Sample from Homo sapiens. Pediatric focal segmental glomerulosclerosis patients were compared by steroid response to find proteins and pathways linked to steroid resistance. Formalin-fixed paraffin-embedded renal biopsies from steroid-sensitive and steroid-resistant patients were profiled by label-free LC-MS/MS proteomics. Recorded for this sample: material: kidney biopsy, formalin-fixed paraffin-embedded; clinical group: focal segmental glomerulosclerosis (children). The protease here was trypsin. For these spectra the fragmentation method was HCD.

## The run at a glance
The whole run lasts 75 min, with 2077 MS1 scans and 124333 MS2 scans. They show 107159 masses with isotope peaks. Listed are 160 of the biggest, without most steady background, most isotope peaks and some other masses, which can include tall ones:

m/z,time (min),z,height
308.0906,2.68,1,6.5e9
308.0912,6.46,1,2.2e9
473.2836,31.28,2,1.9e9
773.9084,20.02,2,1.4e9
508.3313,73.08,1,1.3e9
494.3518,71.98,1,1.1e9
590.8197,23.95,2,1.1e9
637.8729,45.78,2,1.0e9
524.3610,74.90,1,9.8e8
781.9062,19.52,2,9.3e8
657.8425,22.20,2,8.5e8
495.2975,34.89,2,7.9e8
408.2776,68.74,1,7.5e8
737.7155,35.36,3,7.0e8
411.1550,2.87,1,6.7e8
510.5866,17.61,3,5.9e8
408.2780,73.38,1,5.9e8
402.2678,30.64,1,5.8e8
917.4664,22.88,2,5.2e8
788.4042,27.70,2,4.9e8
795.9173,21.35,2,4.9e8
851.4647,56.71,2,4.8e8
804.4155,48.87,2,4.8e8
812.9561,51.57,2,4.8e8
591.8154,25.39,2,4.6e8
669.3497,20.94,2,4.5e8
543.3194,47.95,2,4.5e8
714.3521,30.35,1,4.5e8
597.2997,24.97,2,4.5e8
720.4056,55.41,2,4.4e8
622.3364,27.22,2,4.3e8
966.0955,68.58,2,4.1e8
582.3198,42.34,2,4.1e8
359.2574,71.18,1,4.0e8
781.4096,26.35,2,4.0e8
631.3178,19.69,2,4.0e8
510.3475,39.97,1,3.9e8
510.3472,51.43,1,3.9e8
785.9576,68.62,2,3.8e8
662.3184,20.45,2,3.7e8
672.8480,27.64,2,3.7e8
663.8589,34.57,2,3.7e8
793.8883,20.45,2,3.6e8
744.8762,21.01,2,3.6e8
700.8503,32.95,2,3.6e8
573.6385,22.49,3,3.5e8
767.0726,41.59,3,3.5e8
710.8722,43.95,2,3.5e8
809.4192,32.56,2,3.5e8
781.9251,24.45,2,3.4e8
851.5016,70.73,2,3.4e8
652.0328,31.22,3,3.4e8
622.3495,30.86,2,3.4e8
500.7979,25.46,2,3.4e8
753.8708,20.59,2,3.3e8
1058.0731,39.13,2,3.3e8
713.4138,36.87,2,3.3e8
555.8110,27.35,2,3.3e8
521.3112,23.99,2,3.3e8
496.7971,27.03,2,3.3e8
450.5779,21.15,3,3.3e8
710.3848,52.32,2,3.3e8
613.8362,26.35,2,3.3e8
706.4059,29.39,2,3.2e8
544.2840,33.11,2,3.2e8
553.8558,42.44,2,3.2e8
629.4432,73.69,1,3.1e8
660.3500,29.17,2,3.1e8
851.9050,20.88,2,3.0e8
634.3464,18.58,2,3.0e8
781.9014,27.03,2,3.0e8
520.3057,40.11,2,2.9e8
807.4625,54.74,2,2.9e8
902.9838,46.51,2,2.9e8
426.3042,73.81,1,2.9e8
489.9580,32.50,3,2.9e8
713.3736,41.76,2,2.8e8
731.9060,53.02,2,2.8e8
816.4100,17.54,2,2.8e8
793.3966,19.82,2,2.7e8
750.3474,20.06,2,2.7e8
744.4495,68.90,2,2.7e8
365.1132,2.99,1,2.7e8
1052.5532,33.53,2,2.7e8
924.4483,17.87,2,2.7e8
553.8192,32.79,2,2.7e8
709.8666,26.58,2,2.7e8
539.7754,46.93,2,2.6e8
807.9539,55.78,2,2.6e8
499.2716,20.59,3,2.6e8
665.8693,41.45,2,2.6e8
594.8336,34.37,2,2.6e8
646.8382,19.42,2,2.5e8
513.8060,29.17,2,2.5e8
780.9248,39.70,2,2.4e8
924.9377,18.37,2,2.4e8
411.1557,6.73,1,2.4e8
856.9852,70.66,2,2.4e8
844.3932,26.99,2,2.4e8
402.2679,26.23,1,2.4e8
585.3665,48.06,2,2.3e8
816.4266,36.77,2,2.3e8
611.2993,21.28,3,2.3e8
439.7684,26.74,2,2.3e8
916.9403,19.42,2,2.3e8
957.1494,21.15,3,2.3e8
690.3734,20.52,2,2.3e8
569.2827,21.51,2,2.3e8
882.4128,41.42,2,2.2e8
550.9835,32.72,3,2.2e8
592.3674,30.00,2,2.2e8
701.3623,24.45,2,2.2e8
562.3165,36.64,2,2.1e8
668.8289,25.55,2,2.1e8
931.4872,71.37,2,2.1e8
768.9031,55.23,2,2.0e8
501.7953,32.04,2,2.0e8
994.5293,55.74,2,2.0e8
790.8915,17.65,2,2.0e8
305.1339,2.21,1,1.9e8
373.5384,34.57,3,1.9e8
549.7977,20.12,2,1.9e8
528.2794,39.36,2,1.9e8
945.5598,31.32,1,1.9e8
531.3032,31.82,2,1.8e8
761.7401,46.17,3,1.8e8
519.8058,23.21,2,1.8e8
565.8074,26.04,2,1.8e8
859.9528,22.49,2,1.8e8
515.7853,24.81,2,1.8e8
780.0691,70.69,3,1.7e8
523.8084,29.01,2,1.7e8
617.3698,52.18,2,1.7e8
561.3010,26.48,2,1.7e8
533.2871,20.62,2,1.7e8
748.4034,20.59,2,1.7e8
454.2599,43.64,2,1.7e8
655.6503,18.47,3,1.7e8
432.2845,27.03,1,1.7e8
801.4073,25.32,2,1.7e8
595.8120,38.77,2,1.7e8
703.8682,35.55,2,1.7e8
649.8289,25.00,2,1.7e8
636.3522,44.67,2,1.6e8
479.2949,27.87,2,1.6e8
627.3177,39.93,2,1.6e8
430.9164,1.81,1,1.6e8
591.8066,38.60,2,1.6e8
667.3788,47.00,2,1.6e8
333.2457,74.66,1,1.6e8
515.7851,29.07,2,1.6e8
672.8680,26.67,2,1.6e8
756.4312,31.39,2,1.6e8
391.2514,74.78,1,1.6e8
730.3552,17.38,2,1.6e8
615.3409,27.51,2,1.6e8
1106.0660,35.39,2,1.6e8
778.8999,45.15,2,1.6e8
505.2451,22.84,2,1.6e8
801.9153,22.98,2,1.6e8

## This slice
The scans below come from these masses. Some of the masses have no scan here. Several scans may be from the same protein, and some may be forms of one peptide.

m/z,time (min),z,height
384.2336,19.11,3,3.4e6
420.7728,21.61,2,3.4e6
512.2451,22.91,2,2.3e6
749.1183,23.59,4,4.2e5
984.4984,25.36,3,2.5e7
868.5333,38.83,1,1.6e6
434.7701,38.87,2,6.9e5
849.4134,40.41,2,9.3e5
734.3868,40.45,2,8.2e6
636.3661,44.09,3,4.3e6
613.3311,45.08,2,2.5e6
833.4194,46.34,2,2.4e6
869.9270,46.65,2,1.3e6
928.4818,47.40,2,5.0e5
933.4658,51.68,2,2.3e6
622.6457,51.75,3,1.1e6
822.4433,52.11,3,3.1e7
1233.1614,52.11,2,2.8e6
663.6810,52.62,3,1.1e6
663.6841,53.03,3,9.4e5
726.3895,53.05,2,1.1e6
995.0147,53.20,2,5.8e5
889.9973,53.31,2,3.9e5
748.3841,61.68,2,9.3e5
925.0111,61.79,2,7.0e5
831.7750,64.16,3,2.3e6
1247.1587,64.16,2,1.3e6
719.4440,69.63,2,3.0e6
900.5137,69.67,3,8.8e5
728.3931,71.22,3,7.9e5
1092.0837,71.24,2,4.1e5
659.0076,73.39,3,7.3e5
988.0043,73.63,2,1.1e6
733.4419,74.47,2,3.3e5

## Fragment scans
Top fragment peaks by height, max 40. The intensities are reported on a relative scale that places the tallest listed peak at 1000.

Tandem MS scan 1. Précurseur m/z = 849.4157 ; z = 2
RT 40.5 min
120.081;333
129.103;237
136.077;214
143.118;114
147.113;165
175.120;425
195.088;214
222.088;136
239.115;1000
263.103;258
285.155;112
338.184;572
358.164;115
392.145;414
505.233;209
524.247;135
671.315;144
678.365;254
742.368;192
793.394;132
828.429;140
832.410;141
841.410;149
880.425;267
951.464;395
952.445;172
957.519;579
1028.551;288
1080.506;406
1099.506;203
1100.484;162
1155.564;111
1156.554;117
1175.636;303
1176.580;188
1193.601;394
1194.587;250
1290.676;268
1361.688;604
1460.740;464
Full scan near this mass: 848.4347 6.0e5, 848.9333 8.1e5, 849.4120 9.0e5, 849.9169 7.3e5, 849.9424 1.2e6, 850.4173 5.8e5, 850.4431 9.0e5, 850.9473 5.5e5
Ions assigned: 175.120 = y1+ +R, 678.365 = y6+, 793.394 = y7+ +D, 880.425 = y8+ +S, 951.464 = y9+ +A, 1080.506 = y10+ +E, 1193.601 = y11+ +L, 263.103 = b2+ +FD, 392.145 = b3+ +E, 505.233 = b4+ +I, 358.164 = internal DEI, 120.081 = immonium F
Putative IDs:
1) FDEILEASDGIM(+31.99)VAR, probability 85%
2) something else, probability 15%
Source protein: Pyruvate kinase PKM (PKM, P14618)

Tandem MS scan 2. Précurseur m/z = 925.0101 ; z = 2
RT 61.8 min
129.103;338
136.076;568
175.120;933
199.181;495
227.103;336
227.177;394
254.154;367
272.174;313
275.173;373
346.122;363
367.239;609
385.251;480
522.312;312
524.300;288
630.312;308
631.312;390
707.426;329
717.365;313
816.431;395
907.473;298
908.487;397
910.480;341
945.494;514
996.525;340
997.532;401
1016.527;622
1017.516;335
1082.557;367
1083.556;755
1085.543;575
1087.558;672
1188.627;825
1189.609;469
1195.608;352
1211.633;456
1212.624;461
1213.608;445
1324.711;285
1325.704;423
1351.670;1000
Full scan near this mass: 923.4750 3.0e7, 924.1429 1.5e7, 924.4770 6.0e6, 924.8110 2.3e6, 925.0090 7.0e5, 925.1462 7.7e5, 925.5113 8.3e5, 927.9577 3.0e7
Ions assigned: no assignments
Putative IDs: unknown

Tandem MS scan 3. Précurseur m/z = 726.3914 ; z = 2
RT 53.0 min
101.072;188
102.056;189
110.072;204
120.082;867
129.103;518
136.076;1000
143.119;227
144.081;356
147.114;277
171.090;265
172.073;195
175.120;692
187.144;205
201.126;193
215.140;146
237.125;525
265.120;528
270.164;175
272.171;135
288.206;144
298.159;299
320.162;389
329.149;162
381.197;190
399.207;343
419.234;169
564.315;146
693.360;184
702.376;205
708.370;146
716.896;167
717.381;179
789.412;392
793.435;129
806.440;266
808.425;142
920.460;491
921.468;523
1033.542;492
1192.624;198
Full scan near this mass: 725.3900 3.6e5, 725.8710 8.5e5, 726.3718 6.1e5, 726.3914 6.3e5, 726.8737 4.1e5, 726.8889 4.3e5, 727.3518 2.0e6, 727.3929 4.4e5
Ions assigned: 175.120 = y1+ +R, 702.376 = y6+, 789.412 = y7+ +S, 920.460 = y8+ +M, 1033.542 = y9+ +L, 320.162 = b3+ +GVY, 419.234 = b4+ +V, 129.103 = a2+, 717.381 = prec-H2O++, 102.056 = immonium E, 136.076 = immonium Y, 921.468 = y8+ M+1
Putative IDs:
1) GVYVLMSGLDLER, probability 99%
Source protein: Isovaleryl-CoA dehydrogenase, mitochondrial (IVD, P26440)

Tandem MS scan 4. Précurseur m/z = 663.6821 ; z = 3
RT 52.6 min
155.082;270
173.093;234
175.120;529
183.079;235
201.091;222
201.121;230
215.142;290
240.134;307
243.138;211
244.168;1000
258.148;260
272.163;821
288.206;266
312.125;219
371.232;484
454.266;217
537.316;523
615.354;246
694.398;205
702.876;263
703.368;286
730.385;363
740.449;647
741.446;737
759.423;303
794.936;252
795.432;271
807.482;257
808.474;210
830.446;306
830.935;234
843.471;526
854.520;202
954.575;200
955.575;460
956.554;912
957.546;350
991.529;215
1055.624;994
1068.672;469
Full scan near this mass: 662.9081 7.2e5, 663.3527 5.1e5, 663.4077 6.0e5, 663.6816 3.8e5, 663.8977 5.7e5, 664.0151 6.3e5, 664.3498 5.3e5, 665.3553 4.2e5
Ions assigned: 175.120 = y1+ +R, 288.206 = y2+ +L, 991.529 = y7+, 702.876 = y10++ +YHL, 759.423 = y11++ +I, 794.936 = y12++ +A, 830.446 = y13++ +A, 201.091 = b2+ +EA, 183.079 = b2-H2O+, 312.125 = b3-H2O+, 173.093 = a2+, 795.432 = y12++ M+1
Putative IDs:
1) EAEAAIYHLQLFE(+57.02)ELR, probability 35%
2) EAEAAIYHLQLFEE(+57.02)LR, probability 35%
3) something else, probability 30%
Source protein: Pyruvate kinase PKM (PKM, P14618), if the peptide is right

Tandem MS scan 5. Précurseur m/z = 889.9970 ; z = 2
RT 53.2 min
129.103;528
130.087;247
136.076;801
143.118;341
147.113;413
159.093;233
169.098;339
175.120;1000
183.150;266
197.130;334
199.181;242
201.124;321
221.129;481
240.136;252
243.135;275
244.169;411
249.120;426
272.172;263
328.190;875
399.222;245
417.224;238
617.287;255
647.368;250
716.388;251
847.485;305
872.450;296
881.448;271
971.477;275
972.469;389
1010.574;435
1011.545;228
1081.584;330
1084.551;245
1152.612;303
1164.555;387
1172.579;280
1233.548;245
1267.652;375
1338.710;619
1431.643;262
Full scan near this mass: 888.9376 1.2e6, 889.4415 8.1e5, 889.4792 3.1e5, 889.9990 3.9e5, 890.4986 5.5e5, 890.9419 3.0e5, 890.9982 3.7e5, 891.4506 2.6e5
Ions assigned: 147.113 = y1+ +K, 244.169 = y2+ +P, 1010.574 = y8+, 1081.584 = y9+ +A, 1267.652 = y11+ +DA, 1338.710 = y12+ +A, 328.190 = b3+ +VDI, 129.103 = y1-H2O+, 130.087 = y1-NH3+, 136.076 = immonium Y
Putative IDs:
1) VDIIADAAYSIFQKPK, probability 90%
Source protein: Hydroxysteroid dehydrogenase-like protein 2 (HSDL2, Q6YN16)

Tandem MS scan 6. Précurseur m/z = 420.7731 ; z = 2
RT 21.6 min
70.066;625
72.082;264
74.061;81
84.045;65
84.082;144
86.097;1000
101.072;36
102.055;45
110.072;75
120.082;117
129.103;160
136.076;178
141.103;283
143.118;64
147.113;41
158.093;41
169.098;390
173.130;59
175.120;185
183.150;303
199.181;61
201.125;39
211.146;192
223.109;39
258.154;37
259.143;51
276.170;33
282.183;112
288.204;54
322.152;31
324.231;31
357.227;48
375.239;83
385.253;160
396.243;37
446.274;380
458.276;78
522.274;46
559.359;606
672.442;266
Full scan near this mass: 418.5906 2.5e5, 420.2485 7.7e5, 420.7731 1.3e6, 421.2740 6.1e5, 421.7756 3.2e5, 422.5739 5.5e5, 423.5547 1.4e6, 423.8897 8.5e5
Ions assigned: 175.120 = y1+ +R, 276.170 = y2+ +T, 375.239 = y3+ +V, 446.274 = y4+ +A, 559.359 = y5+ +I, 672.442 = y6+ +I, 385.253 = y7++ +P, 169.098 = b2+ +AP, 282.183 = b3+ +I, 158.093 = y1-NH3+, 258.154 = y2-H2O+, 259.143 = y2-NH3+, 357.227 = y3-H2O+, 141.103 = a2+, 173.130 = internal VT-CO, 183.150 = internal PI-CO, 201.125 = internal VT, 211.146 = internal PI, 324.231 = internal PII, 70.066 = immonium P, 72.082 = immonium V, 74.061 = immonium T, 86.097 = immonium L/I
Putative IDs:
1) APIIAVTR, probability 99%
Source protein: Pyruvate kinase PKM (PKM, P14618)

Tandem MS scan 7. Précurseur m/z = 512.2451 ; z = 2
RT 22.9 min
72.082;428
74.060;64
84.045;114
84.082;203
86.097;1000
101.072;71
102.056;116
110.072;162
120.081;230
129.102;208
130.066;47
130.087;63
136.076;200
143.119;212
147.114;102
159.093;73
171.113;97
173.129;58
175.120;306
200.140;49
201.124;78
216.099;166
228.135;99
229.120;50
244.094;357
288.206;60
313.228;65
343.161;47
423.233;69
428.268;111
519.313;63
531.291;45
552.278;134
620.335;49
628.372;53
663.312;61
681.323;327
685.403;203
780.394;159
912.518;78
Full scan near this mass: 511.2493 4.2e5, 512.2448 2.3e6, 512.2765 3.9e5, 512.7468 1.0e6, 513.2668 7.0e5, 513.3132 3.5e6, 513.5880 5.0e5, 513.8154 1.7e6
Ions assigned: 175.120 = y1+ +R, 423.233 = y3+ +TF, 552.278 = y4+ +E, 681.323 = y5+ +E, 780.394 = y6+ +V, 244.094 = b3+ +(+27.99)-SGA, 343.161 = b4+ +V, 663.312 = y5-H2O+, 216.099 = a3+, 228.135 = internal GAV, 72.082 = immonium V, 74.060 = immonium T, 84.045 = immonium E-H2O, 102.056 = immonium E, 120.081 = immonium F
Putative IDs:
1) (+27.99)-SGAVEETFR, probability 85%
2) something else, probability 15%
Source protein: Hydroxysteroid dehydrogenase-like protein 2 (HSDL2, Q6YN16)

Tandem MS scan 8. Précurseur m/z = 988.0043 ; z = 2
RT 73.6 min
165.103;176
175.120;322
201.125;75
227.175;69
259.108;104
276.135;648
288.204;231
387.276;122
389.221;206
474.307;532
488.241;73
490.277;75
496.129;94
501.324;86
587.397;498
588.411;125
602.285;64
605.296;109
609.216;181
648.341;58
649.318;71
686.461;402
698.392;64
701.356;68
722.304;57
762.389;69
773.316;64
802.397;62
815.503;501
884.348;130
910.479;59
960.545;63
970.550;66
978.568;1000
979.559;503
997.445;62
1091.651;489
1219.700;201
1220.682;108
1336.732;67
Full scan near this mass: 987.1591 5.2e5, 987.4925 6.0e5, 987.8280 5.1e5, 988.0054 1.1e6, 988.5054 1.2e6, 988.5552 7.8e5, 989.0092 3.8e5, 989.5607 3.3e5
Ions assigned: 175.120 = y1+ +R, 288.204 = y2+ +I, 387.276 = y3+ +V, 474.307 = y4+ +S, 587.397 = y5+ +L, 686.461 = y6+ +V, 815.503 = y7+ +E, 978.568 = y8+ +Y, 1091.651 = y9+ +I, 1219.700 = y10+ +Q, 276.135 = b2+ +FQ, 389.221 = b3+ +L, 605.296 = b5+ +TD, 884.348 = b7+ +C(+47.98)Q, 997.445 = b8+ +I, 960.545 = y8-H2O+, 259.108 = b2-NH3+, 201.125 = internal LS
Putative IDs:
1) FQLTDC(+47.98)QIYEVLSVIR, probability 90%
Source protein: Dihydropyrimidinase-related protein 2 (DPYSL2, Q16555)

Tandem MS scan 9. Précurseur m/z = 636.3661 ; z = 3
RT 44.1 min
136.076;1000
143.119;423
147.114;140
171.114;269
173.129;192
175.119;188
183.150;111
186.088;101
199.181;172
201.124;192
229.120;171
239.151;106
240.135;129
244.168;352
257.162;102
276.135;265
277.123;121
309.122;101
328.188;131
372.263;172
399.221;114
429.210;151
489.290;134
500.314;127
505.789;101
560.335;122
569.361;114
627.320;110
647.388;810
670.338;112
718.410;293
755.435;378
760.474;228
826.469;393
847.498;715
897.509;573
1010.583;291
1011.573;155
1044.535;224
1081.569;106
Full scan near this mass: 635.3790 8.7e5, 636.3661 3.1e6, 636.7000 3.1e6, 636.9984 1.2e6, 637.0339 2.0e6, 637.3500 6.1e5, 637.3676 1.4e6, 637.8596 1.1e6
Relative to scan 5, the neutral mass is about 128.10 Da heavier. Recurring here: that scan's y1+, y2+ and y8+.
Ions assigned: 147.114 = y1+ +K, 244.168 = y2+ +P, 372.263 = y3+ +K, 500.314 = y4+ +Q, 647.388 = y5+ +F, 760.474 = y6+ +I, 847.498 = y7+ +S, 1010.583 = y8+ +Y, 505.789 = y8++, 569.361 = b5+, 755.435 = b7+ +AD, 826.469 = b8+ +A, 897.509 = b9+ +A, 173.129 = internal SI-CO, 201.124 = internal SI, 229.120 = internal DI, 257.162 = internal QK, 276.135 = internal FQ, 328.188 = internal VDI, 136.076 = immonium Y
Putative IDs:
1) KVDIIADAAYSIFQKPK, probability 99%
Source protein: Hydroxysteroid dehydrogenase-like protein 2 (HSDL2, Q6YN16)

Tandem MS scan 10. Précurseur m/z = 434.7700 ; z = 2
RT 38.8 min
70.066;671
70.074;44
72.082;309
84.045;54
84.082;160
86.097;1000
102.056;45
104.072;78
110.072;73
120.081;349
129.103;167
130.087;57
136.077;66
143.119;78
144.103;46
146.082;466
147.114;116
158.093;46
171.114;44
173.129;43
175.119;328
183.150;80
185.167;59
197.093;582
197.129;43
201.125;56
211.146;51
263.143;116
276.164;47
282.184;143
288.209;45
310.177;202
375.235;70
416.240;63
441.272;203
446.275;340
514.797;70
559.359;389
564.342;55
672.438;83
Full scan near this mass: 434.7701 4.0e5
Compared with scan 6, this peptide measures about 27.99 Da heavier. Shared peaks include that scan's y1+, y2+, y3+, y4+, y5+ and y6+. Moved by the same mass: that scan's b2+ to 197.093, b3+ to 310.177.
Ions assigned: 175.119 = y1+ +R, 276.164 = y2+ +T, 375.235 = y3+ +V, 446.275 = y4+ +A, 559.359 = y5+ +I, 672.438 = y6+ +I, 197.093 = b2+ +(+27.99)-AP, 310.177 = b3+ +I, 158.093 = y1-NH3+, 282.184 = a3+, 143.119 = internal AV-CO, 171.114 = internal AV, 173.129 = internal VT-CO, 183.150 = internal PI-CO, 201.125 = internal VT, 211.146 = internal PI, 70.066 = immonium P, 72.082 = immonium V, 86.097 = immonium L/I
Putative IDs:
1) (+27.99)-APIIAVTR, probability 85%
2) something else, probability 15%
Source protein: Pyruvate kinase PKM (PKM, P14618)

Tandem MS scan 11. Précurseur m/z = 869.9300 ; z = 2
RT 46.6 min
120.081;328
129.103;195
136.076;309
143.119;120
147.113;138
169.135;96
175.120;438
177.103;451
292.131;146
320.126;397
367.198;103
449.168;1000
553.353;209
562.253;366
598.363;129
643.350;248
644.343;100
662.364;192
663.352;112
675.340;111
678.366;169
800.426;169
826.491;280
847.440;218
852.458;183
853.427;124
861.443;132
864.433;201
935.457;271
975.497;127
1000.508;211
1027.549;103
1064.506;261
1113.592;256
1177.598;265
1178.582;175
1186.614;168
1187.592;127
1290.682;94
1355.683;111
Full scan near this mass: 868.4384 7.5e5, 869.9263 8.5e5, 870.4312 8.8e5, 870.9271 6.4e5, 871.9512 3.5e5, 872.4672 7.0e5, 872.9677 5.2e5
Ions assigned: 175.120 = y1+ +R, 662.364 = y6+, 864.433 = y8+ +SD, 935.457 = y9+ +A, 1064.506 = y10+ +E, 1177.598 = y11+ +L, 1290.682 = y12+ +I, 320.126 = b2+ +(+57.02)-FD, 449.168 = b3+ +E, 562.253 = b4+ +I, 675.340 = b5+ +L, 800.426 = y8-CH4SO+, 1000.508 = y10-CH4SO+, 1113.592 = y11-CH4SO+, 177.103 = a1+, 292.131 = a2+, 120.081 = immonium F
Putative IDs:
1) (+57.02)-FDEILEASDGIM(+15.99)VAR, probability 70%
2) something else, probability 30%
Source protein: Pyruvate kinase PKM (PKM, P14618), if the peptide is right

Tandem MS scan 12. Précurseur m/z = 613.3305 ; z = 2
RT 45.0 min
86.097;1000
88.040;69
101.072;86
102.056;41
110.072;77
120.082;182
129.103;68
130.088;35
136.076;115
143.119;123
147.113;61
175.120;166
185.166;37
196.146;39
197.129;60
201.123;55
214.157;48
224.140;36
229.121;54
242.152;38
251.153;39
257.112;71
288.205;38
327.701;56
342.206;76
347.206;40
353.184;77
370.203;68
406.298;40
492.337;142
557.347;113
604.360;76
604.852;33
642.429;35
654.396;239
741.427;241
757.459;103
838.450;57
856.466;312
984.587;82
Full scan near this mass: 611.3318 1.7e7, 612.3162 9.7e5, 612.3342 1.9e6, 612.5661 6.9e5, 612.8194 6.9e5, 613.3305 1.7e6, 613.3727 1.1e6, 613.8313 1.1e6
Ions assigned: 175.120 = y1+ +R, 347.206 = y3+ +TA, 557.347 = y5+ +PI, 654.396 = y6+ +P, 327.701 = y6++, 741.427 = y7+ +S, 856.466 = y8+ +D, 257.112 = b2+ +(+27.99)-LD, 370.203 = b3+ +I, 838.450 = y8-H2O+, 229.121 = a2+, 342.206 = a3+, 86.097 = immonium L/I, 88.040 = immonium D
Putative IDs:
1) (+27.99)-LDIDSPPITAR, probability 85%
2) something else, probability 15%
Source protein: Pyruvate kinase PKM (PKM, P14618)

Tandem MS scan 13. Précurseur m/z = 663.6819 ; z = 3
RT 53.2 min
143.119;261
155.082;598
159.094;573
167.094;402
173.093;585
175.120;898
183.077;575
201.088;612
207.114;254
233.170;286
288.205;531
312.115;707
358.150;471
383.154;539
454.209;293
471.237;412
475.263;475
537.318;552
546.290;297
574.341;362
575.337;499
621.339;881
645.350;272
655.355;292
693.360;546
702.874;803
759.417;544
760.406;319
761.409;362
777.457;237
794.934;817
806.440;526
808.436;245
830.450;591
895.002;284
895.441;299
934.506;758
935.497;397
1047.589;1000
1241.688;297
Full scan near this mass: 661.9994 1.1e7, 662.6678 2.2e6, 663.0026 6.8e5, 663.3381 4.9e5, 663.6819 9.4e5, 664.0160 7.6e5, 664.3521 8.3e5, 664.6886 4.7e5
Ions assigned: 175.120 = y1+ +R, 288.205 = y2+ +L, 546.290 = y4+ +EE, 693.360 = y5+ +F, 806.440 = y6+ +L, 934.506 = y7+ +Q, 1047.589 = y8+ +L, 621.339 = y9++ +H(+57.02), 702.874 = y10++ +Y, 759.417 = y11++ +I, 794.934 = y12++ +A, 830.450 = y13++ +A, 201.088 = b2+ +EA, 183.077 = b2-H2O+, 383.154 = b4-H2O+, 173.093 = a2+, 471.237 = internal IYH(+57.02)
Putative IDs:
1) EAEAAIYH(+57.02)LQLFEELR, probability 90%
Source protein: Pyruvate kinase PKM (PKM, P14618)

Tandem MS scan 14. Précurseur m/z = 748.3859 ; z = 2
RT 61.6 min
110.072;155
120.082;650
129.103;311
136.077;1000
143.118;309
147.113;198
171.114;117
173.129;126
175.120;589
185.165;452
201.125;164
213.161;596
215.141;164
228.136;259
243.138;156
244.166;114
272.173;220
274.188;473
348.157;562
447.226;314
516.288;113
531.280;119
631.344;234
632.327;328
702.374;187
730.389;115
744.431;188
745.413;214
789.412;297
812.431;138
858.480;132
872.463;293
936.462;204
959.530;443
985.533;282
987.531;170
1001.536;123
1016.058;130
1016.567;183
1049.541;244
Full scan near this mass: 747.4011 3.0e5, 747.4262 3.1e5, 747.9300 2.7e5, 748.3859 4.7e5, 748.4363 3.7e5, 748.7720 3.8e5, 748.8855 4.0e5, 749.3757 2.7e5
Against scan 3, this peptide measures about 43.99 Da heavier. Shared peaks include that scan's y1+, y6+ and y7+.
Ions assigned: 175.120 = y1+ +R, 702.374 = y6+, 789.412 = y7+ +S, 936.462 = y8+ +M(+15.99), 1049.541 = y9+ +L, 348.157 = b3+ +(+27.99)-GVY, 447.226 = b4+ +V, 985.533 = y9-CH4SO+, 136.077 = immonium Y
Putative IDs:
1) (+27.99)-GVYVLM(+15.99)SGLDLER, probability 85%
2) something else, probability 15%
Source protein: Isovaleryl-CoA dehydrogenase, mitochondrial (IVD, P26440)

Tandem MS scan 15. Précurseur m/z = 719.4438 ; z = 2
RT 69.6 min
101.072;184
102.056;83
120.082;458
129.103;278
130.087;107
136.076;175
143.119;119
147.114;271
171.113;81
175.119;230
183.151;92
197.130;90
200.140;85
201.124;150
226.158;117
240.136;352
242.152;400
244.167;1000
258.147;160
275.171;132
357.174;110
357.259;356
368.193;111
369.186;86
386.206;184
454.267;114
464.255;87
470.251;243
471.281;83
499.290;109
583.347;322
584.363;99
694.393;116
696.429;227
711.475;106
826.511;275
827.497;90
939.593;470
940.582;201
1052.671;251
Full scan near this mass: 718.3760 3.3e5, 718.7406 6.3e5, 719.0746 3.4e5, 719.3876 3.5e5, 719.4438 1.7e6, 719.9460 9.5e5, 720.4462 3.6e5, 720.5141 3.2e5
Ions assigned: 147.114 = y1+ +K, 244.167 = y2+ +P, 711.475 = y6+, 826.511 = y7+ +D, 939.593 = y8+ +L, 1052.671 = y9+ +I, 258.147 = b3+ +GSL, 386.206 = b4+ +Q, 499.290 = b5+ +I, 129.103 = y1-H2O+, 130.087 = y1-NH3+, 226.158 = y2-H2O+, 240.136 = b3-H2O+, 368.193 = b4-H2O+, 201.124 = internal SL, 242.152 = internal LQ, 101.072 = immonium Q
Putative IDs:
1) GSLQILDQLLLPK, probability 99%
Source protein: Methylthioribose-1-phosphate isomerase (MRI1, Q9BV20)

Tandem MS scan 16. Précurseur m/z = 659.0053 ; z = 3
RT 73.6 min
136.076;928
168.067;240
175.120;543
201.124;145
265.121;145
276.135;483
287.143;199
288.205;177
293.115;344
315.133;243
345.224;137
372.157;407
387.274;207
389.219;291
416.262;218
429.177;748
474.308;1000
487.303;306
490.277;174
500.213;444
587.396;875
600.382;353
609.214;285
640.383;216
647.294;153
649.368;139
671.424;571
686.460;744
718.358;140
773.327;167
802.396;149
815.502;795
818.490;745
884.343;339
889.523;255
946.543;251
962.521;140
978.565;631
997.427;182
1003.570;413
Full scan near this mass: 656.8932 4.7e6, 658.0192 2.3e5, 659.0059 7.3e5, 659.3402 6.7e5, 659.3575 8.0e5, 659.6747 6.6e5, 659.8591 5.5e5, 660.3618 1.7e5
The same neutral mass as scan 8, in a different charge state and at about the same time. Recurring here: that scan's y1+, y2+, y3+, y4+, y5+, y6+, y7+ and y8+.
Ions assigned: 175.120 = y1+ +R, 288.205 = y2+ +I, 387.274 = y3+ +V, 474.308 = y4+ +S, 587.396 = y5+ +L, 686.460 = y6+ +V, 815.502 = y7+ +E, 978.565 = y8+ +Y, 276.135 = b2+ +FQ, 389.219 = b3+ +L, 490.277 = b4+ +T, 884.343 = b7+ +DC(+47.98)Q, 997.427 = b8+ +I, 201.124 = internal LS, 265.121 = internal YE-CO, 293.115 = internal YE, 136.076 = immonium Y
Putative IDs:
1) FQLTDC(+47.98)QIYEVLSVIR, probability 85%
2) something else, probability 15%
Source protein: Dihydropyrimidinase-related protein 2 (DPYSL2, Q16555)

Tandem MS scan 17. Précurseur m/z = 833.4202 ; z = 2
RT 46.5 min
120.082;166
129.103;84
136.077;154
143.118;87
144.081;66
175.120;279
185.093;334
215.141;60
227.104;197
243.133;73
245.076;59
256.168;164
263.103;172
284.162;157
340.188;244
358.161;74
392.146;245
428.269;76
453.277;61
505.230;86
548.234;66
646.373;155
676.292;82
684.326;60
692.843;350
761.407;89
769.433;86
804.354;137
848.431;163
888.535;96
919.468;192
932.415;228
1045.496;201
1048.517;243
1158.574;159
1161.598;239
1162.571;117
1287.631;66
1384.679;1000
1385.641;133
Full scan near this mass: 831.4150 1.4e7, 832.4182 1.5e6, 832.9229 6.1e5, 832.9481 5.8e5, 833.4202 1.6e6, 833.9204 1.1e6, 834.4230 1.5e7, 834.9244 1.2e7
Compared with scan 1, the neutral mass is about 31.99 Da lighter. The peaks in common include that scan's b2+, b3+, b4+ and y1+. Moved by the same mass: that scan's y6+ to 646.373, y7+ to 761.407, y8+ to 848.431, y9+ to 919.468, y10+ to 1048.517.
Ions assigned: 175.120 = y1+ +R, 646.373 = y6+, 761.407 = y7+ +D, 848.431 = y8+ +S, 919.468 = y9+ +A, 1048.517 = y10+ +E, 1161.598 = y11+ +L, 263.103 = b2+ +FD, 392.146 = b3+ +E, 505.230 = b4+ +I, 358.161 = internal DEI, 120.082 = immonium F
Putative IDs:
1) FDEILEASDGIMVAR, probability 99%
Source protein: Pyruvate kinase PKM (PKM, P14618)

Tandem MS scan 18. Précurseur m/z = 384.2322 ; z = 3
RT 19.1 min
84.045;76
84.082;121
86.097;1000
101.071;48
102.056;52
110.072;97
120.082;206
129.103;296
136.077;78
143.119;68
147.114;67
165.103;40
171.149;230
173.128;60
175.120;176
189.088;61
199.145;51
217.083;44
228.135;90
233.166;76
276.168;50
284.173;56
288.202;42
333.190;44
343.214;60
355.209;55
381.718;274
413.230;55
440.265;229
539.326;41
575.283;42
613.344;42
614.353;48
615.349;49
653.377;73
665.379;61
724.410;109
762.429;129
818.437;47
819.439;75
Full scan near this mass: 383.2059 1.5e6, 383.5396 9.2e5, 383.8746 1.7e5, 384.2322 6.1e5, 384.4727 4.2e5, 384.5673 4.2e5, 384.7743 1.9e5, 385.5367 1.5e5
Ions assigned: 175.120 = y1+ +R, 343.214 = y3+ +PA, 440.265 = y4+ +P, 665.379 = y6+ +PQ, 333.190 = y6++, 762.429 = y7+ +P, 381.718 = y7++, 233.166 = a2+, 84.045 = immonium Q-NH3, 84.082 = immonium K-NH3, 86.097 = immonium L/I, 101.071 = immonium Q, 120.082 = immonium F
Putative IDs:
1) LFKPPQPPAR, probability 99%
Source protein: Eukaryotic translation initiation factor 3 subunit H (EIF3H, O15372)

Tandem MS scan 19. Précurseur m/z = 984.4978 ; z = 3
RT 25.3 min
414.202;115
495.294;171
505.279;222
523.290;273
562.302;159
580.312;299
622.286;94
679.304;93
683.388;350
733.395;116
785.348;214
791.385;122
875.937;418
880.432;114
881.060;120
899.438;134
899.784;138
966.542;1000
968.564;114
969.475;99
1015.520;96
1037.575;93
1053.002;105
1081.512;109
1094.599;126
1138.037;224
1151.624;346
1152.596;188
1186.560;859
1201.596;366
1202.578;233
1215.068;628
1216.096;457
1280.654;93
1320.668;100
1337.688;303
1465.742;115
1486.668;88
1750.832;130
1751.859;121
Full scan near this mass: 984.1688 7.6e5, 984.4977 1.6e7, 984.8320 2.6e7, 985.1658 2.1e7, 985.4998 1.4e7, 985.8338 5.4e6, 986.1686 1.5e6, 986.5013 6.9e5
Ions assigned: no assignments
Putative IDs: unassigned

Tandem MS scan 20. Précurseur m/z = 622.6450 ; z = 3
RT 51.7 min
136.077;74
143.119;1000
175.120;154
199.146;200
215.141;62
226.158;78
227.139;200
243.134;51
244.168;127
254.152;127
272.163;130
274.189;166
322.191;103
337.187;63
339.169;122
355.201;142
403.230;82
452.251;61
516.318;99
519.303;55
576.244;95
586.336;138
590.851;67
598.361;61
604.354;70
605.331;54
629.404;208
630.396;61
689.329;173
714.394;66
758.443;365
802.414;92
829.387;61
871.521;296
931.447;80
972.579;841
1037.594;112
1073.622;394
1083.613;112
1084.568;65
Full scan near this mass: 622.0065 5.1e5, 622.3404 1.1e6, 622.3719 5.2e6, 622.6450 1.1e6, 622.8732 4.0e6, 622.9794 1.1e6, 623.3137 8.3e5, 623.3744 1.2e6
Ions assigned: 175.120 = y1+ +R, 576.244 = b4+, 689.329 = b5+ +I, 802.414 = b6+ +L
Putative IDs:
1) (+27.99)-RFDEILEASDGIM(+15.99)VAR, probability 30%
2) something else, probability 70%
Source protein: Pyruvate kinase PKM (PKM, P14618), if the peptide is right

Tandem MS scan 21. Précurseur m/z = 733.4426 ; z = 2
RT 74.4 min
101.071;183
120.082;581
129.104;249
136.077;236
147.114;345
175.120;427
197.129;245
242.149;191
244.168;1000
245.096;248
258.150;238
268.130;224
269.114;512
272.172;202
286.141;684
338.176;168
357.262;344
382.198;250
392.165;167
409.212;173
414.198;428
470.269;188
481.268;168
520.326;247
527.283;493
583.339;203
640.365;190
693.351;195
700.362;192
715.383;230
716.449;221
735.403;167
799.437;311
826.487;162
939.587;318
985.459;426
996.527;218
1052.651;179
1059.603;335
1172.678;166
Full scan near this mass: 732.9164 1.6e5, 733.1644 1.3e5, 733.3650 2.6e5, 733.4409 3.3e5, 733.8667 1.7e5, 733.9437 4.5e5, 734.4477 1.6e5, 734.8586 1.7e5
Against scan 15, the neutral mass is about 28.00 Da heavier. Recurring here: scan 15's y1+, y2+, y8+ and y9+. Moved by the same mass: scan 15's b3+ to 286.141, b4+ to 414.198, b5+ to 527.283.
Ions assigned: 147.114 = y1+ +K, 244.168 = y2+ +P, 826.487 = y7+, 939.587 = y8+ +L, 1052.651 = y9+ +I, 286.141 = b3+ +(+27.99)-GSL, 414.198 = b4+ +Q, 527.283 = b5+ +I, 640.365 = b6+ +L, 996.527 = b9+ +DQL, 268.130 = b3-H2O+, 258.150 = a3+, 101.071 = immonium Q
Putative IDs:
1) (+27.99)-GSLQILDQLLLPK, probability 85%
2) something else, probability 15%
Source protein: Methylthioribose-1-phosphate isomerase (MRI1, Q9BV20)

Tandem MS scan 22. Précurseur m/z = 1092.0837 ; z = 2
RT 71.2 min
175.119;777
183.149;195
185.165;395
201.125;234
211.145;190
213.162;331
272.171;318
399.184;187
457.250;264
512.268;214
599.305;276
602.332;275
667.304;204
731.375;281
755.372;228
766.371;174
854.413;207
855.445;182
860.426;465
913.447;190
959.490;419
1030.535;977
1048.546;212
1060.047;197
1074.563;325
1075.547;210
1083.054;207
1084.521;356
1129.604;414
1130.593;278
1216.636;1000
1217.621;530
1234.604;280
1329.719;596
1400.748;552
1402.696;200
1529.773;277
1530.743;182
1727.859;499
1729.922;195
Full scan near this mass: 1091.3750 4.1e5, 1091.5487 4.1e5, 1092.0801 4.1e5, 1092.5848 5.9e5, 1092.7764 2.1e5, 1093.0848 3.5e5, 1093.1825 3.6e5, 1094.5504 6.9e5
Ions assigned: 175.119 = y1+ +R, 602.332 = y5+, 731.375 = y6+ +E, 860.426 = y7+ +E, 959.490 = y8+ +V, 1030.535 = y9+ +A, 1129.604 = y10+ +V, 1216.636 = y11+ +S, 1329.719 = y12+ +L, 1400.748 = y13+ +A, 1529.773 = y14+ +E, 213.162 = b2+ +VI, 854.413 = b8+, 855.445 = y16-H2O++, 766.371 = b7-NH3+, 185.165 = a2+, 1083.054 = prec-H2O++, 201.125 = internal LS, 512.268 = internal PTEAL, 599.305 = internal PTEALS
Putative IDs:
1) VIENPTEALSVAVEEGLAWR, probability 99%
Source protein: Growth factor receptor-bound protein 14 (GRB14, Q14449)

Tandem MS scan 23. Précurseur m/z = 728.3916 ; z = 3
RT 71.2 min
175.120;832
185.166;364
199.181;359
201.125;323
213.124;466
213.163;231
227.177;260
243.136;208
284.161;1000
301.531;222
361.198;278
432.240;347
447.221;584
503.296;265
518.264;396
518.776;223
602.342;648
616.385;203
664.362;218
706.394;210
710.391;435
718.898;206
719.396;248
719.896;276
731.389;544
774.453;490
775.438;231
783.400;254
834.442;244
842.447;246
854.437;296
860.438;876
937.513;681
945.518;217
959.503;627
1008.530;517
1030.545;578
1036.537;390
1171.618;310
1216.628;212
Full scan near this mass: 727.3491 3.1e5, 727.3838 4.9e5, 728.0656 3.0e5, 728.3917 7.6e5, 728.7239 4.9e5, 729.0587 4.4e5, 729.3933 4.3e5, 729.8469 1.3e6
The same neutral mass as scan 22, in a different charge state and at about the same time. The peaks in common include that scan's b2+, y1+, y5+, y6+, y7+, y8+, y9+ and y11+.
Ions assigned: 175.120 = y1+ +R, 361.198 = y2+ +W, 432.240 = y3+ +A, 602.342 = y5+ +GL, 731.389 = y6+ +E, 860.438 = y7+ +E, 959.503 = y8+ +V, 1030.545 = y9+ +A, 1216.628 = y11+ +SV, 213.163 = b2+ +VI, 783.400 = b7+, 854.437 = b8+ +A, 1036.537 = b10-H2O+, 185.166 = a2+, 201.125 = internal LS, 243.136 = internal IE
Putative IDs:
1) VIENPTEALSVAVEEGLAWR, probability 99%
Source protein: Growth factor receptor-bound protein 14 (GRB14, Q14449)

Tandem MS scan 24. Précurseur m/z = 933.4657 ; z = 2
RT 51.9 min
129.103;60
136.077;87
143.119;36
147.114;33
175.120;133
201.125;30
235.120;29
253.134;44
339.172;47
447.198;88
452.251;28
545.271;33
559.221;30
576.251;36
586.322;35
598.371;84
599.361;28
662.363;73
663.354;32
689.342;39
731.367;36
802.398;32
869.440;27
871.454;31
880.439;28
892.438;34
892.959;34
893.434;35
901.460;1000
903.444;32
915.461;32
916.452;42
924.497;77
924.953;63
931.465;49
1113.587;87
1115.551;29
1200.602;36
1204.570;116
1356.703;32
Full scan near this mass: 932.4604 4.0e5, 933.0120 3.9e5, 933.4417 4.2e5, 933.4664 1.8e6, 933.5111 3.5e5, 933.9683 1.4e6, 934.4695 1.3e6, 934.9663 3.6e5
Ions assigned: 175.120 = y1+ +R, 662.363 = y6+, 447.198 = b3+ +(+27.99)-RFD, 576.251 = b4+ +E, 689.342 = b5+ +I, 802.398 = b6+ +L, 931.465 = b7+ +E, 545.271 = b9++ +AS, 1204.570 = b10+ +D, 598.371 = y6-CH4SO+, 559.221 = b4-NH3+, 901.460 = prec-CH4SO++, 924.953 = prec-NH3++
Putative IDs:
1) (+27.99)-RFDEILEASDGIM(+15.99)VAR, probability 35%
2) something else, probability 65%
Source protein: Pyruvate kinase PKM (PKM, P14618), if the peptide is right

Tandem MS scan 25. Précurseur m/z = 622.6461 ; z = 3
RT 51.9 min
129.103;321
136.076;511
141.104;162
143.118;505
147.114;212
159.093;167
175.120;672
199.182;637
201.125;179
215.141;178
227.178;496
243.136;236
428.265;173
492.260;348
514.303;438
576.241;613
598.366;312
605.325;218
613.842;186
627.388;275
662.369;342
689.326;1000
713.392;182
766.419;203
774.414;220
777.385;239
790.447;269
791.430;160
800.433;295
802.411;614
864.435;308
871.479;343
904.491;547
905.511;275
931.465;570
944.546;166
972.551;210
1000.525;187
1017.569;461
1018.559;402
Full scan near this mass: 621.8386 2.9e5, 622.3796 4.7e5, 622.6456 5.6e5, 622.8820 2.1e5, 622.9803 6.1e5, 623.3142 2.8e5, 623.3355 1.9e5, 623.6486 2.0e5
Ions assigned: 175.120 = y1+ +R, 492.260 = y4+ +M(+15.99)VA, 662.369 = y6+ +GI, 777.385 = y7+ +D, 864.435 = y8+ +S, 576.241 = b4+, 689.326 = b5+ +I, 802.411 = b6+ +L, 931.465 = b7+ +E, 428.265 = y4-CH4SO+, 598.366 = y6-CH4SO+, 713.392 = y7-CH4SO+, 800.433 = y8-CH4SO+, 774.414 = a6+
Putative IDs:
1) (+27.99)-RFDEILEASDGIM(+15.99)VAR, probability 75%
2) something else, probability 25%
Source protein: Pyruvate kinase PKM (PKM, P14618), if the peptide is right

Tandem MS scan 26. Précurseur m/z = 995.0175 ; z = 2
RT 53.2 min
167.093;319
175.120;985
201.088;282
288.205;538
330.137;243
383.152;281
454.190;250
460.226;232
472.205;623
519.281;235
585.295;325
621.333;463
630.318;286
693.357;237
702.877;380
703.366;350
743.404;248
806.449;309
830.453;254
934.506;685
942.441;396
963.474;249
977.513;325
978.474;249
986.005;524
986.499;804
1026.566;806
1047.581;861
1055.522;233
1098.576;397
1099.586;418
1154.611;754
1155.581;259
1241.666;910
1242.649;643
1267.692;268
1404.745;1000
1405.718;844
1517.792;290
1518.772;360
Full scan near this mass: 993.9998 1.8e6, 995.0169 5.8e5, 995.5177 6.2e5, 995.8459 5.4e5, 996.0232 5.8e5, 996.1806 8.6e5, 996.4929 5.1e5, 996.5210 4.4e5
The same neutral mass as scan 13, at another charge and at about the same time. Recurring here: that scan's y2+, y5+, y6+, y7+, y8+, y9++, y10++ and y13++.
Ions assigned: 175.120 = y1+ +R, 288.205 = y2+ +L, 693.357 = y5+ +FEE, 806.449 = y6+ +L, 934.506 = y7+ +Q, 1047.581 = y8+ +L, 1241.666 = y9+ +H(+57.02), 621.333 = y9++, 1404.745 = y10+ +Y, 702.877 = y10++, 1517.792 = y11+ +I, 830.453 = y13++ +AA, 201.088 = b2+ +EA, 330.137 = b3+ +E, 472.205 = b5+ +AA, 585.295 = b6+ +I, 942.441 = b8+ +YH(+57.02), 1055.522 = b9+ +L, 383.152 = b4-H2O+, 454.190 = b5-H2O+, 986.005 = prec-H2O++, 986.499 = prec-NH3++
Putative IDs:
1) EAEAAIYH(+57.02)LQLFEELR, probability 90%
Source protein: Pyruvate kinase PKM (PKM, P14618)

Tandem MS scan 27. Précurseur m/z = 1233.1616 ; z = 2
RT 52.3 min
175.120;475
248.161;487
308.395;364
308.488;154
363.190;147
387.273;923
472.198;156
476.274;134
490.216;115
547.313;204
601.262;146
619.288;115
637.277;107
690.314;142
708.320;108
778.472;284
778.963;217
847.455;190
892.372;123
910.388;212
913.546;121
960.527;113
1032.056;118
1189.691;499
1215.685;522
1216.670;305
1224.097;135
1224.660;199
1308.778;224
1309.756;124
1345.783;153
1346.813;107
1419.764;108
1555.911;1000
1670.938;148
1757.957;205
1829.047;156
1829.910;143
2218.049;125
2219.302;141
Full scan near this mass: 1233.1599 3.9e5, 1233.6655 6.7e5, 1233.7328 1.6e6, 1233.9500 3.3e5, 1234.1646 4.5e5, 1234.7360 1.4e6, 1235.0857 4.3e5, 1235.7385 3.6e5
Ions assigned: 248.161 = y2+ +TK, 363.190 = y3+ +D, 476.274 = y4+ +L, 547.313 = y5+ +A, 913.546 = y9+, 1345.783 = y12+ +LYR, 1555.911 = y14+ +PI, 778.472 = y14++, 1670.938 = y15+ +D, 1757.957 = y16+ +S, 1829.047 = y17+ +A, 1032.056 = y19++ +SF, 490.216 = b5+, 637.277 = b6+ +F, 708.320 = b7+ +A, 910.388 = b9+ +SD, 1215.685 = y11-NH3+, 472.198 = b5-H2O+, 690.314 = b7-H2O+, 892.372 = b9-H2O+, 1224.660 = prec-NH3++
Putative IDs:
1) TATESFASDPILYRPVAVALDTK, probability 99%
Source protein: Pyruvate kinase PKM (PKM, P14618)

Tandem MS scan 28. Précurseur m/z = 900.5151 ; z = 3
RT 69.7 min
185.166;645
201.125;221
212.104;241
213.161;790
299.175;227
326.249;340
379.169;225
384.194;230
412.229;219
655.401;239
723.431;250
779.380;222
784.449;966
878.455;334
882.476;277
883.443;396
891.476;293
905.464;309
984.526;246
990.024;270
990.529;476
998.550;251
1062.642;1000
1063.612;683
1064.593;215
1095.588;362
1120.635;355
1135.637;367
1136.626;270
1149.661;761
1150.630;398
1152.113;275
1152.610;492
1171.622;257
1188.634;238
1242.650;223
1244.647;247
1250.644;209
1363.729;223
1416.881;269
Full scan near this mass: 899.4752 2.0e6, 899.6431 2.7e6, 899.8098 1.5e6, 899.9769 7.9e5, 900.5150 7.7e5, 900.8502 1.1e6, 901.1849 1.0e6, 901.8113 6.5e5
Ions assigned: 784.449 = y6+, 1135.637 = y9+ +HTI, 1250.644 = y10+ +D, 1363.729 = y11+ +L, 990.024 = y17++, 1152.113 = y21++, 213.161 = b2+ +LV, 326.249 = b3+ +L, 998.550 = b20-NH3++, 1136.626 = b22-NH3++, 185.166 = a2+, 212.104 = internal GGP, 990.529 = y17++ M+1, 1152.610 = y21++ M+1
Putative IDs:
1) LVLAGGPLGLM(+15.99)QAVLDHTIPYLHVR, probability 90%
Source protein: Isovaleryl-CoA dehydrogenase, mitochondrial (IVD, P26440)

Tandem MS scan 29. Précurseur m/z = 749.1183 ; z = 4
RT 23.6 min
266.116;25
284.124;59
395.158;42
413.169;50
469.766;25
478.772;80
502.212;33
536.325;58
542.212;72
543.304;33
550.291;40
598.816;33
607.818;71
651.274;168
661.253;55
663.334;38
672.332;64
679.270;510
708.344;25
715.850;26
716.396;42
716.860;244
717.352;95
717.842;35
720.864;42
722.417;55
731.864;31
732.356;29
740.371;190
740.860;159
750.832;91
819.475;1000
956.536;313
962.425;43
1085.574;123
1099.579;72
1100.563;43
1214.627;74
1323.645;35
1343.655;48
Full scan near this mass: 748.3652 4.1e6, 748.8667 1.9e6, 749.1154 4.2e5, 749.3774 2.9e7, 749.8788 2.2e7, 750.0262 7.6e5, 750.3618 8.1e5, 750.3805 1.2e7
Ions assigned: no assignments
Putative IDs: none found

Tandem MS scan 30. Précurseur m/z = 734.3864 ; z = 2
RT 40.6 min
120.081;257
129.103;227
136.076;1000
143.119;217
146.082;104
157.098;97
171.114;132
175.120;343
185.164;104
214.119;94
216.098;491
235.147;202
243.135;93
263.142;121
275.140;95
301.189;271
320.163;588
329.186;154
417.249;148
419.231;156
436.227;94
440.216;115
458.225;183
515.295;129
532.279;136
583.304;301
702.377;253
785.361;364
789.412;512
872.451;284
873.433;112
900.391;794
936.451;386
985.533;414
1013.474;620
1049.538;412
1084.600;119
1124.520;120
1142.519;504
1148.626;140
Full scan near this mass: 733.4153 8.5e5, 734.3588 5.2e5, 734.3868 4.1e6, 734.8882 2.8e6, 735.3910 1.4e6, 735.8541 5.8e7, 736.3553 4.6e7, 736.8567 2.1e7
Against scan 3, this peptide measures about 15.99 Da heavier. Recurring here: scan 3's b3+, b4+, y1+, y6+ and y7+. Shifted by that mass: scan 3's y8+ to 936.451, y9+ to 1049.538.
Ions assigned: 175.120 = y1+ +R, 417.249 = y3+ +LE, 532.279 = y4+ +D, 702.377 = y6+ +GL, 789.412 = y7+ +S, 936.451 = y8+ +M(+15.99), 1049.538 = y9+ +L, 157.098 = b2+ +GV, 320.163 = b3+ +Y, 419.231 = b4+ +V, 872.451 = y8-CH4SO+, 985.533 = y9-CH4SO+, 1084.600 = y10-CH4SO+, 129.103 = a2+, 136.076 = immonium Y
Putative IDs:
1) GVYVLM(+15.99)SGLDLER, probability 99%
Source protein: Isovaleryl-CoA dehydrogenase, mitochondrial (IVD, P26440)

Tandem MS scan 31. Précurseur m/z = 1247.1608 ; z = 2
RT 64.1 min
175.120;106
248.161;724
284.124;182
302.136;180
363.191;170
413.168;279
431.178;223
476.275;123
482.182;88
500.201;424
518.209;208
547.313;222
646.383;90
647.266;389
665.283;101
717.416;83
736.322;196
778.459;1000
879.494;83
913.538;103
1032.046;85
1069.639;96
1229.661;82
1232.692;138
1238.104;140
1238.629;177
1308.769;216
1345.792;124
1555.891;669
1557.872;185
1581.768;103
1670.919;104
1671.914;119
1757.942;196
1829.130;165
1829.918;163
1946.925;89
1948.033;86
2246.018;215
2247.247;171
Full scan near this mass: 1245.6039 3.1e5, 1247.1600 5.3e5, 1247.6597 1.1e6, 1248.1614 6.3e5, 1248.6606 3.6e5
Relative to scan 27, this peptide measures about 28.00 Da heavier. Recurring here: that scan's y4+, y5+, y9+, y12+, y14+, y14++, y15+ and y19++. Moved by the same mass: that scan's b5+ to 518.209, b6+ to 665.283, b7+ to 736.322.
Ions assigned: 248.161 = y2+ +TK, 363.191 = y3+ +D, 476.275 = y4+ +L, 547.313 = y5+ +A, 646.383 = y6+ +V, 717.416 = y7+ +A, 913.538 = y9+ +PV, 1069.639 = y10+ +R, 1232.692 = y11+ +Y, 1345.792 = y12+ +L, 1555.891 = y14+ +PI, 778.459 = y14++, 1670.919 = y15+ +D, 879.494 = y16++ +S, 1032.046 = y19++ +SFA, 302.136 = b3+ +(+27.99)-TAT, 431.178 = b4+ +E, 518.209 = b5+ +S, 665.283 = b6+ +F, 736.322 = b7+ +A, 284.124 = b3-H2O+, 413.168 = b4-H2O+, 500.201 = b5-H2O+, 647.266 = b6-H2O+, 1829.918 = b17-H2O+, 1238.629 = prec-NH3++, 1671.914 = y15+ M+1
Putative IDs:
1) (+27.99)-TATESFASDPILYRPVAVALDTK, probability 90%
Source protein: Pyruvate kinase PKM (PKM, P14618)

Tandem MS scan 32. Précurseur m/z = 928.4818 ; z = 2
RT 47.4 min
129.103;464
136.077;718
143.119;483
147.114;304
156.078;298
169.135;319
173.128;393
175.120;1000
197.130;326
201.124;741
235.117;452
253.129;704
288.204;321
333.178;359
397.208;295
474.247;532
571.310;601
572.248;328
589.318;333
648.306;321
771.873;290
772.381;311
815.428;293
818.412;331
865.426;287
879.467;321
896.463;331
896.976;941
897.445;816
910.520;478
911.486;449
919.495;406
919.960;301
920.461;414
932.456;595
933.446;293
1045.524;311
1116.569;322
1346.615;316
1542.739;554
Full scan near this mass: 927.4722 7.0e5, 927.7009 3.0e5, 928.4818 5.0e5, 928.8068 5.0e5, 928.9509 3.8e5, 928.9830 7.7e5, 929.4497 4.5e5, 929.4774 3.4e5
Ions assigned: 175.120 = y1+ +R, 648.306 = y5+, 818.412 = y7+ +GL, 932.456 = y8+ +N, 1045.524 = y9+ +I, 1116.569 = y10+ +A, 1346.615 = y12+ +DD, 1542.739 = y14+ +PV, 771.873 = y14++, 201.124 = b2+ +SL, 173.128 = a2+, 919.960 = prec-NH3++, 772.381 = y14++ M+1, 920.461 = prec-NH3++ M+1
Putative IDs:
1) SLLPVDDAINGLSEEQR, probability 99%
Source protein: Isovaleryl-CoA dehydrogenase, mitochondrial (IVD, P26440)

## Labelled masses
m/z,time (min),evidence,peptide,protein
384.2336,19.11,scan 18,LFKPPQPPAR,EIF3H
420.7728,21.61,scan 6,APIIAVTR,PKM
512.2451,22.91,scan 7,(+27.99)-SGAVEETFR,HSDL2
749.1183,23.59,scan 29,no label,-
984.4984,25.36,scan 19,no label,-
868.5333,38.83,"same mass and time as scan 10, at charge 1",(+27.99)-APIIAVTR,PKM
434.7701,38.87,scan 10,(+27.99)-APIIAVTR,PKM
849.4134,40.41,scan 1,FDEILEASDGIM(+31.99)VAR,PKM
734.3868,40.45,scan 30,GVYVLM(+15.99)SGLDLER,IVD
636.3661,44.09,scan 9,KVDIIADAAYSIFQKPK,HSDL2
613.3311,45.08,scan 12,(+27.99)-LDIDSPPITAR,PKM
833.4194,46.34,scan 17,FDEILEASDGIMVAR,PKM
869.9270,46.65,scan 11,(+57.02)-FDEILEASDGIM(+15.99)VAR (uncertain),"PKM, if the peptide is right"
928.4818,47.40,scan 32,SLLPVDDAINGLSEEQR,IVD
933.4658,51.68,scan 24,(+27.99)-RFDEILEASDGIM(+15.99)VAR (only a guess),"PKM, if the peptide is right"
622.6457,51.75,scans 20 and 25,(+27.99)-RFDEILEASDGIM(+15.99)VAR (uncertain),"PKM, if the peptide is right"
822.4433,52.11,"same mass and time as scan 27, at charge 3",TATESFASDPILYRPVAVALDTK,PKM
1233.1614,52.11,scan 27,TATESFASDPILYRPVAVALDTK,PKM
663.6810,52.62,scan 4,EAEAAIYHLQLFE(+57.02)ELR (only a guess),"PKM, if the peptide is right"
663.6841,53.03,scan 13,EAEAAIYH(+57.02)LQLFEELR,PKM
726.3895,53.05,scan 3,GVYVLMSGLDLER,IVD
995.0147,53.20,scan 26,EAEAAIYH(+57.02)LQLFEELR,PKM
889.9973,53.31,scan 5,VDIIADAAYSIFQKPK,HSDL2
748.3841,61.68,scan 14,(+27.99)-GVYVLM(+15.99)SGLDLER,IVD
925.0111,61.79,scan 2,no label,-
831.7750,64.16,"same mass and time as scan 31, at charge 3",(+27.99)-TATESFASDPILYRPVAVALDTK,PKM
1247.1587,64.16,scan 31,(+27.99)-TATESFASDPILYRPVAVALDTK,PKM
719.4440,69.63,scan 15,GSLQILDQLLLPK,MRI1
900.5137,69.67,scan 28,LVLAGGPLGLM(+15.99)QAVLDHTIPYLHVR,IVD
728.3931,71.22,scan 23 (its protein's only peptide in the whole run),VIENPTEALSVAVEEGLAWR,GRB14 (rests on one peptide)
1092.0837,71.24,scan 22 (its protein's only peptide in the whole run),VIENPTEALSVAVEEGLAWR,GRB14 (rests on one peptide)
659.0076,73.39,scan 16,FQLTDC(+47.98)QIYEVLSVIR,DPYSL2
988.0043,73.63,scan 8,FQLTDC(+47.98)QIYEVLSVIR,DPYSL2
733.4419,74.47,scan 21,(+27.99)-GSLQILDQLLLPK,MRI1

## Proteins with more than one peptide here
- Scans 1, 6, 10, 12, 13, 17, 26, 27 and 31: 5 peptides of Pyruvate kinase PKM (PKM, P14618). These scans cover residues 33-43, 93-115, 280-294, 384-399 and 448-455 of its 531 residues. Scans 4, 11, 20, 24 and 25 may belong here too.
- Scans 3, 14, 28, 30 and 32: 3 peptides of Isovaleryl-CoA dehydrogenase, mitochondrial (IVD, P26440). These scans cover residues 34-50 and 275-312 of its 426 residues.
- Scans 5, 7 and 9: 3 peptides of Hydroxysteroid dehydrogenase-like protein 2 (HSDL2, Q6YN16). These scans cover residues 220-236 and 307-315 of its 418 residues.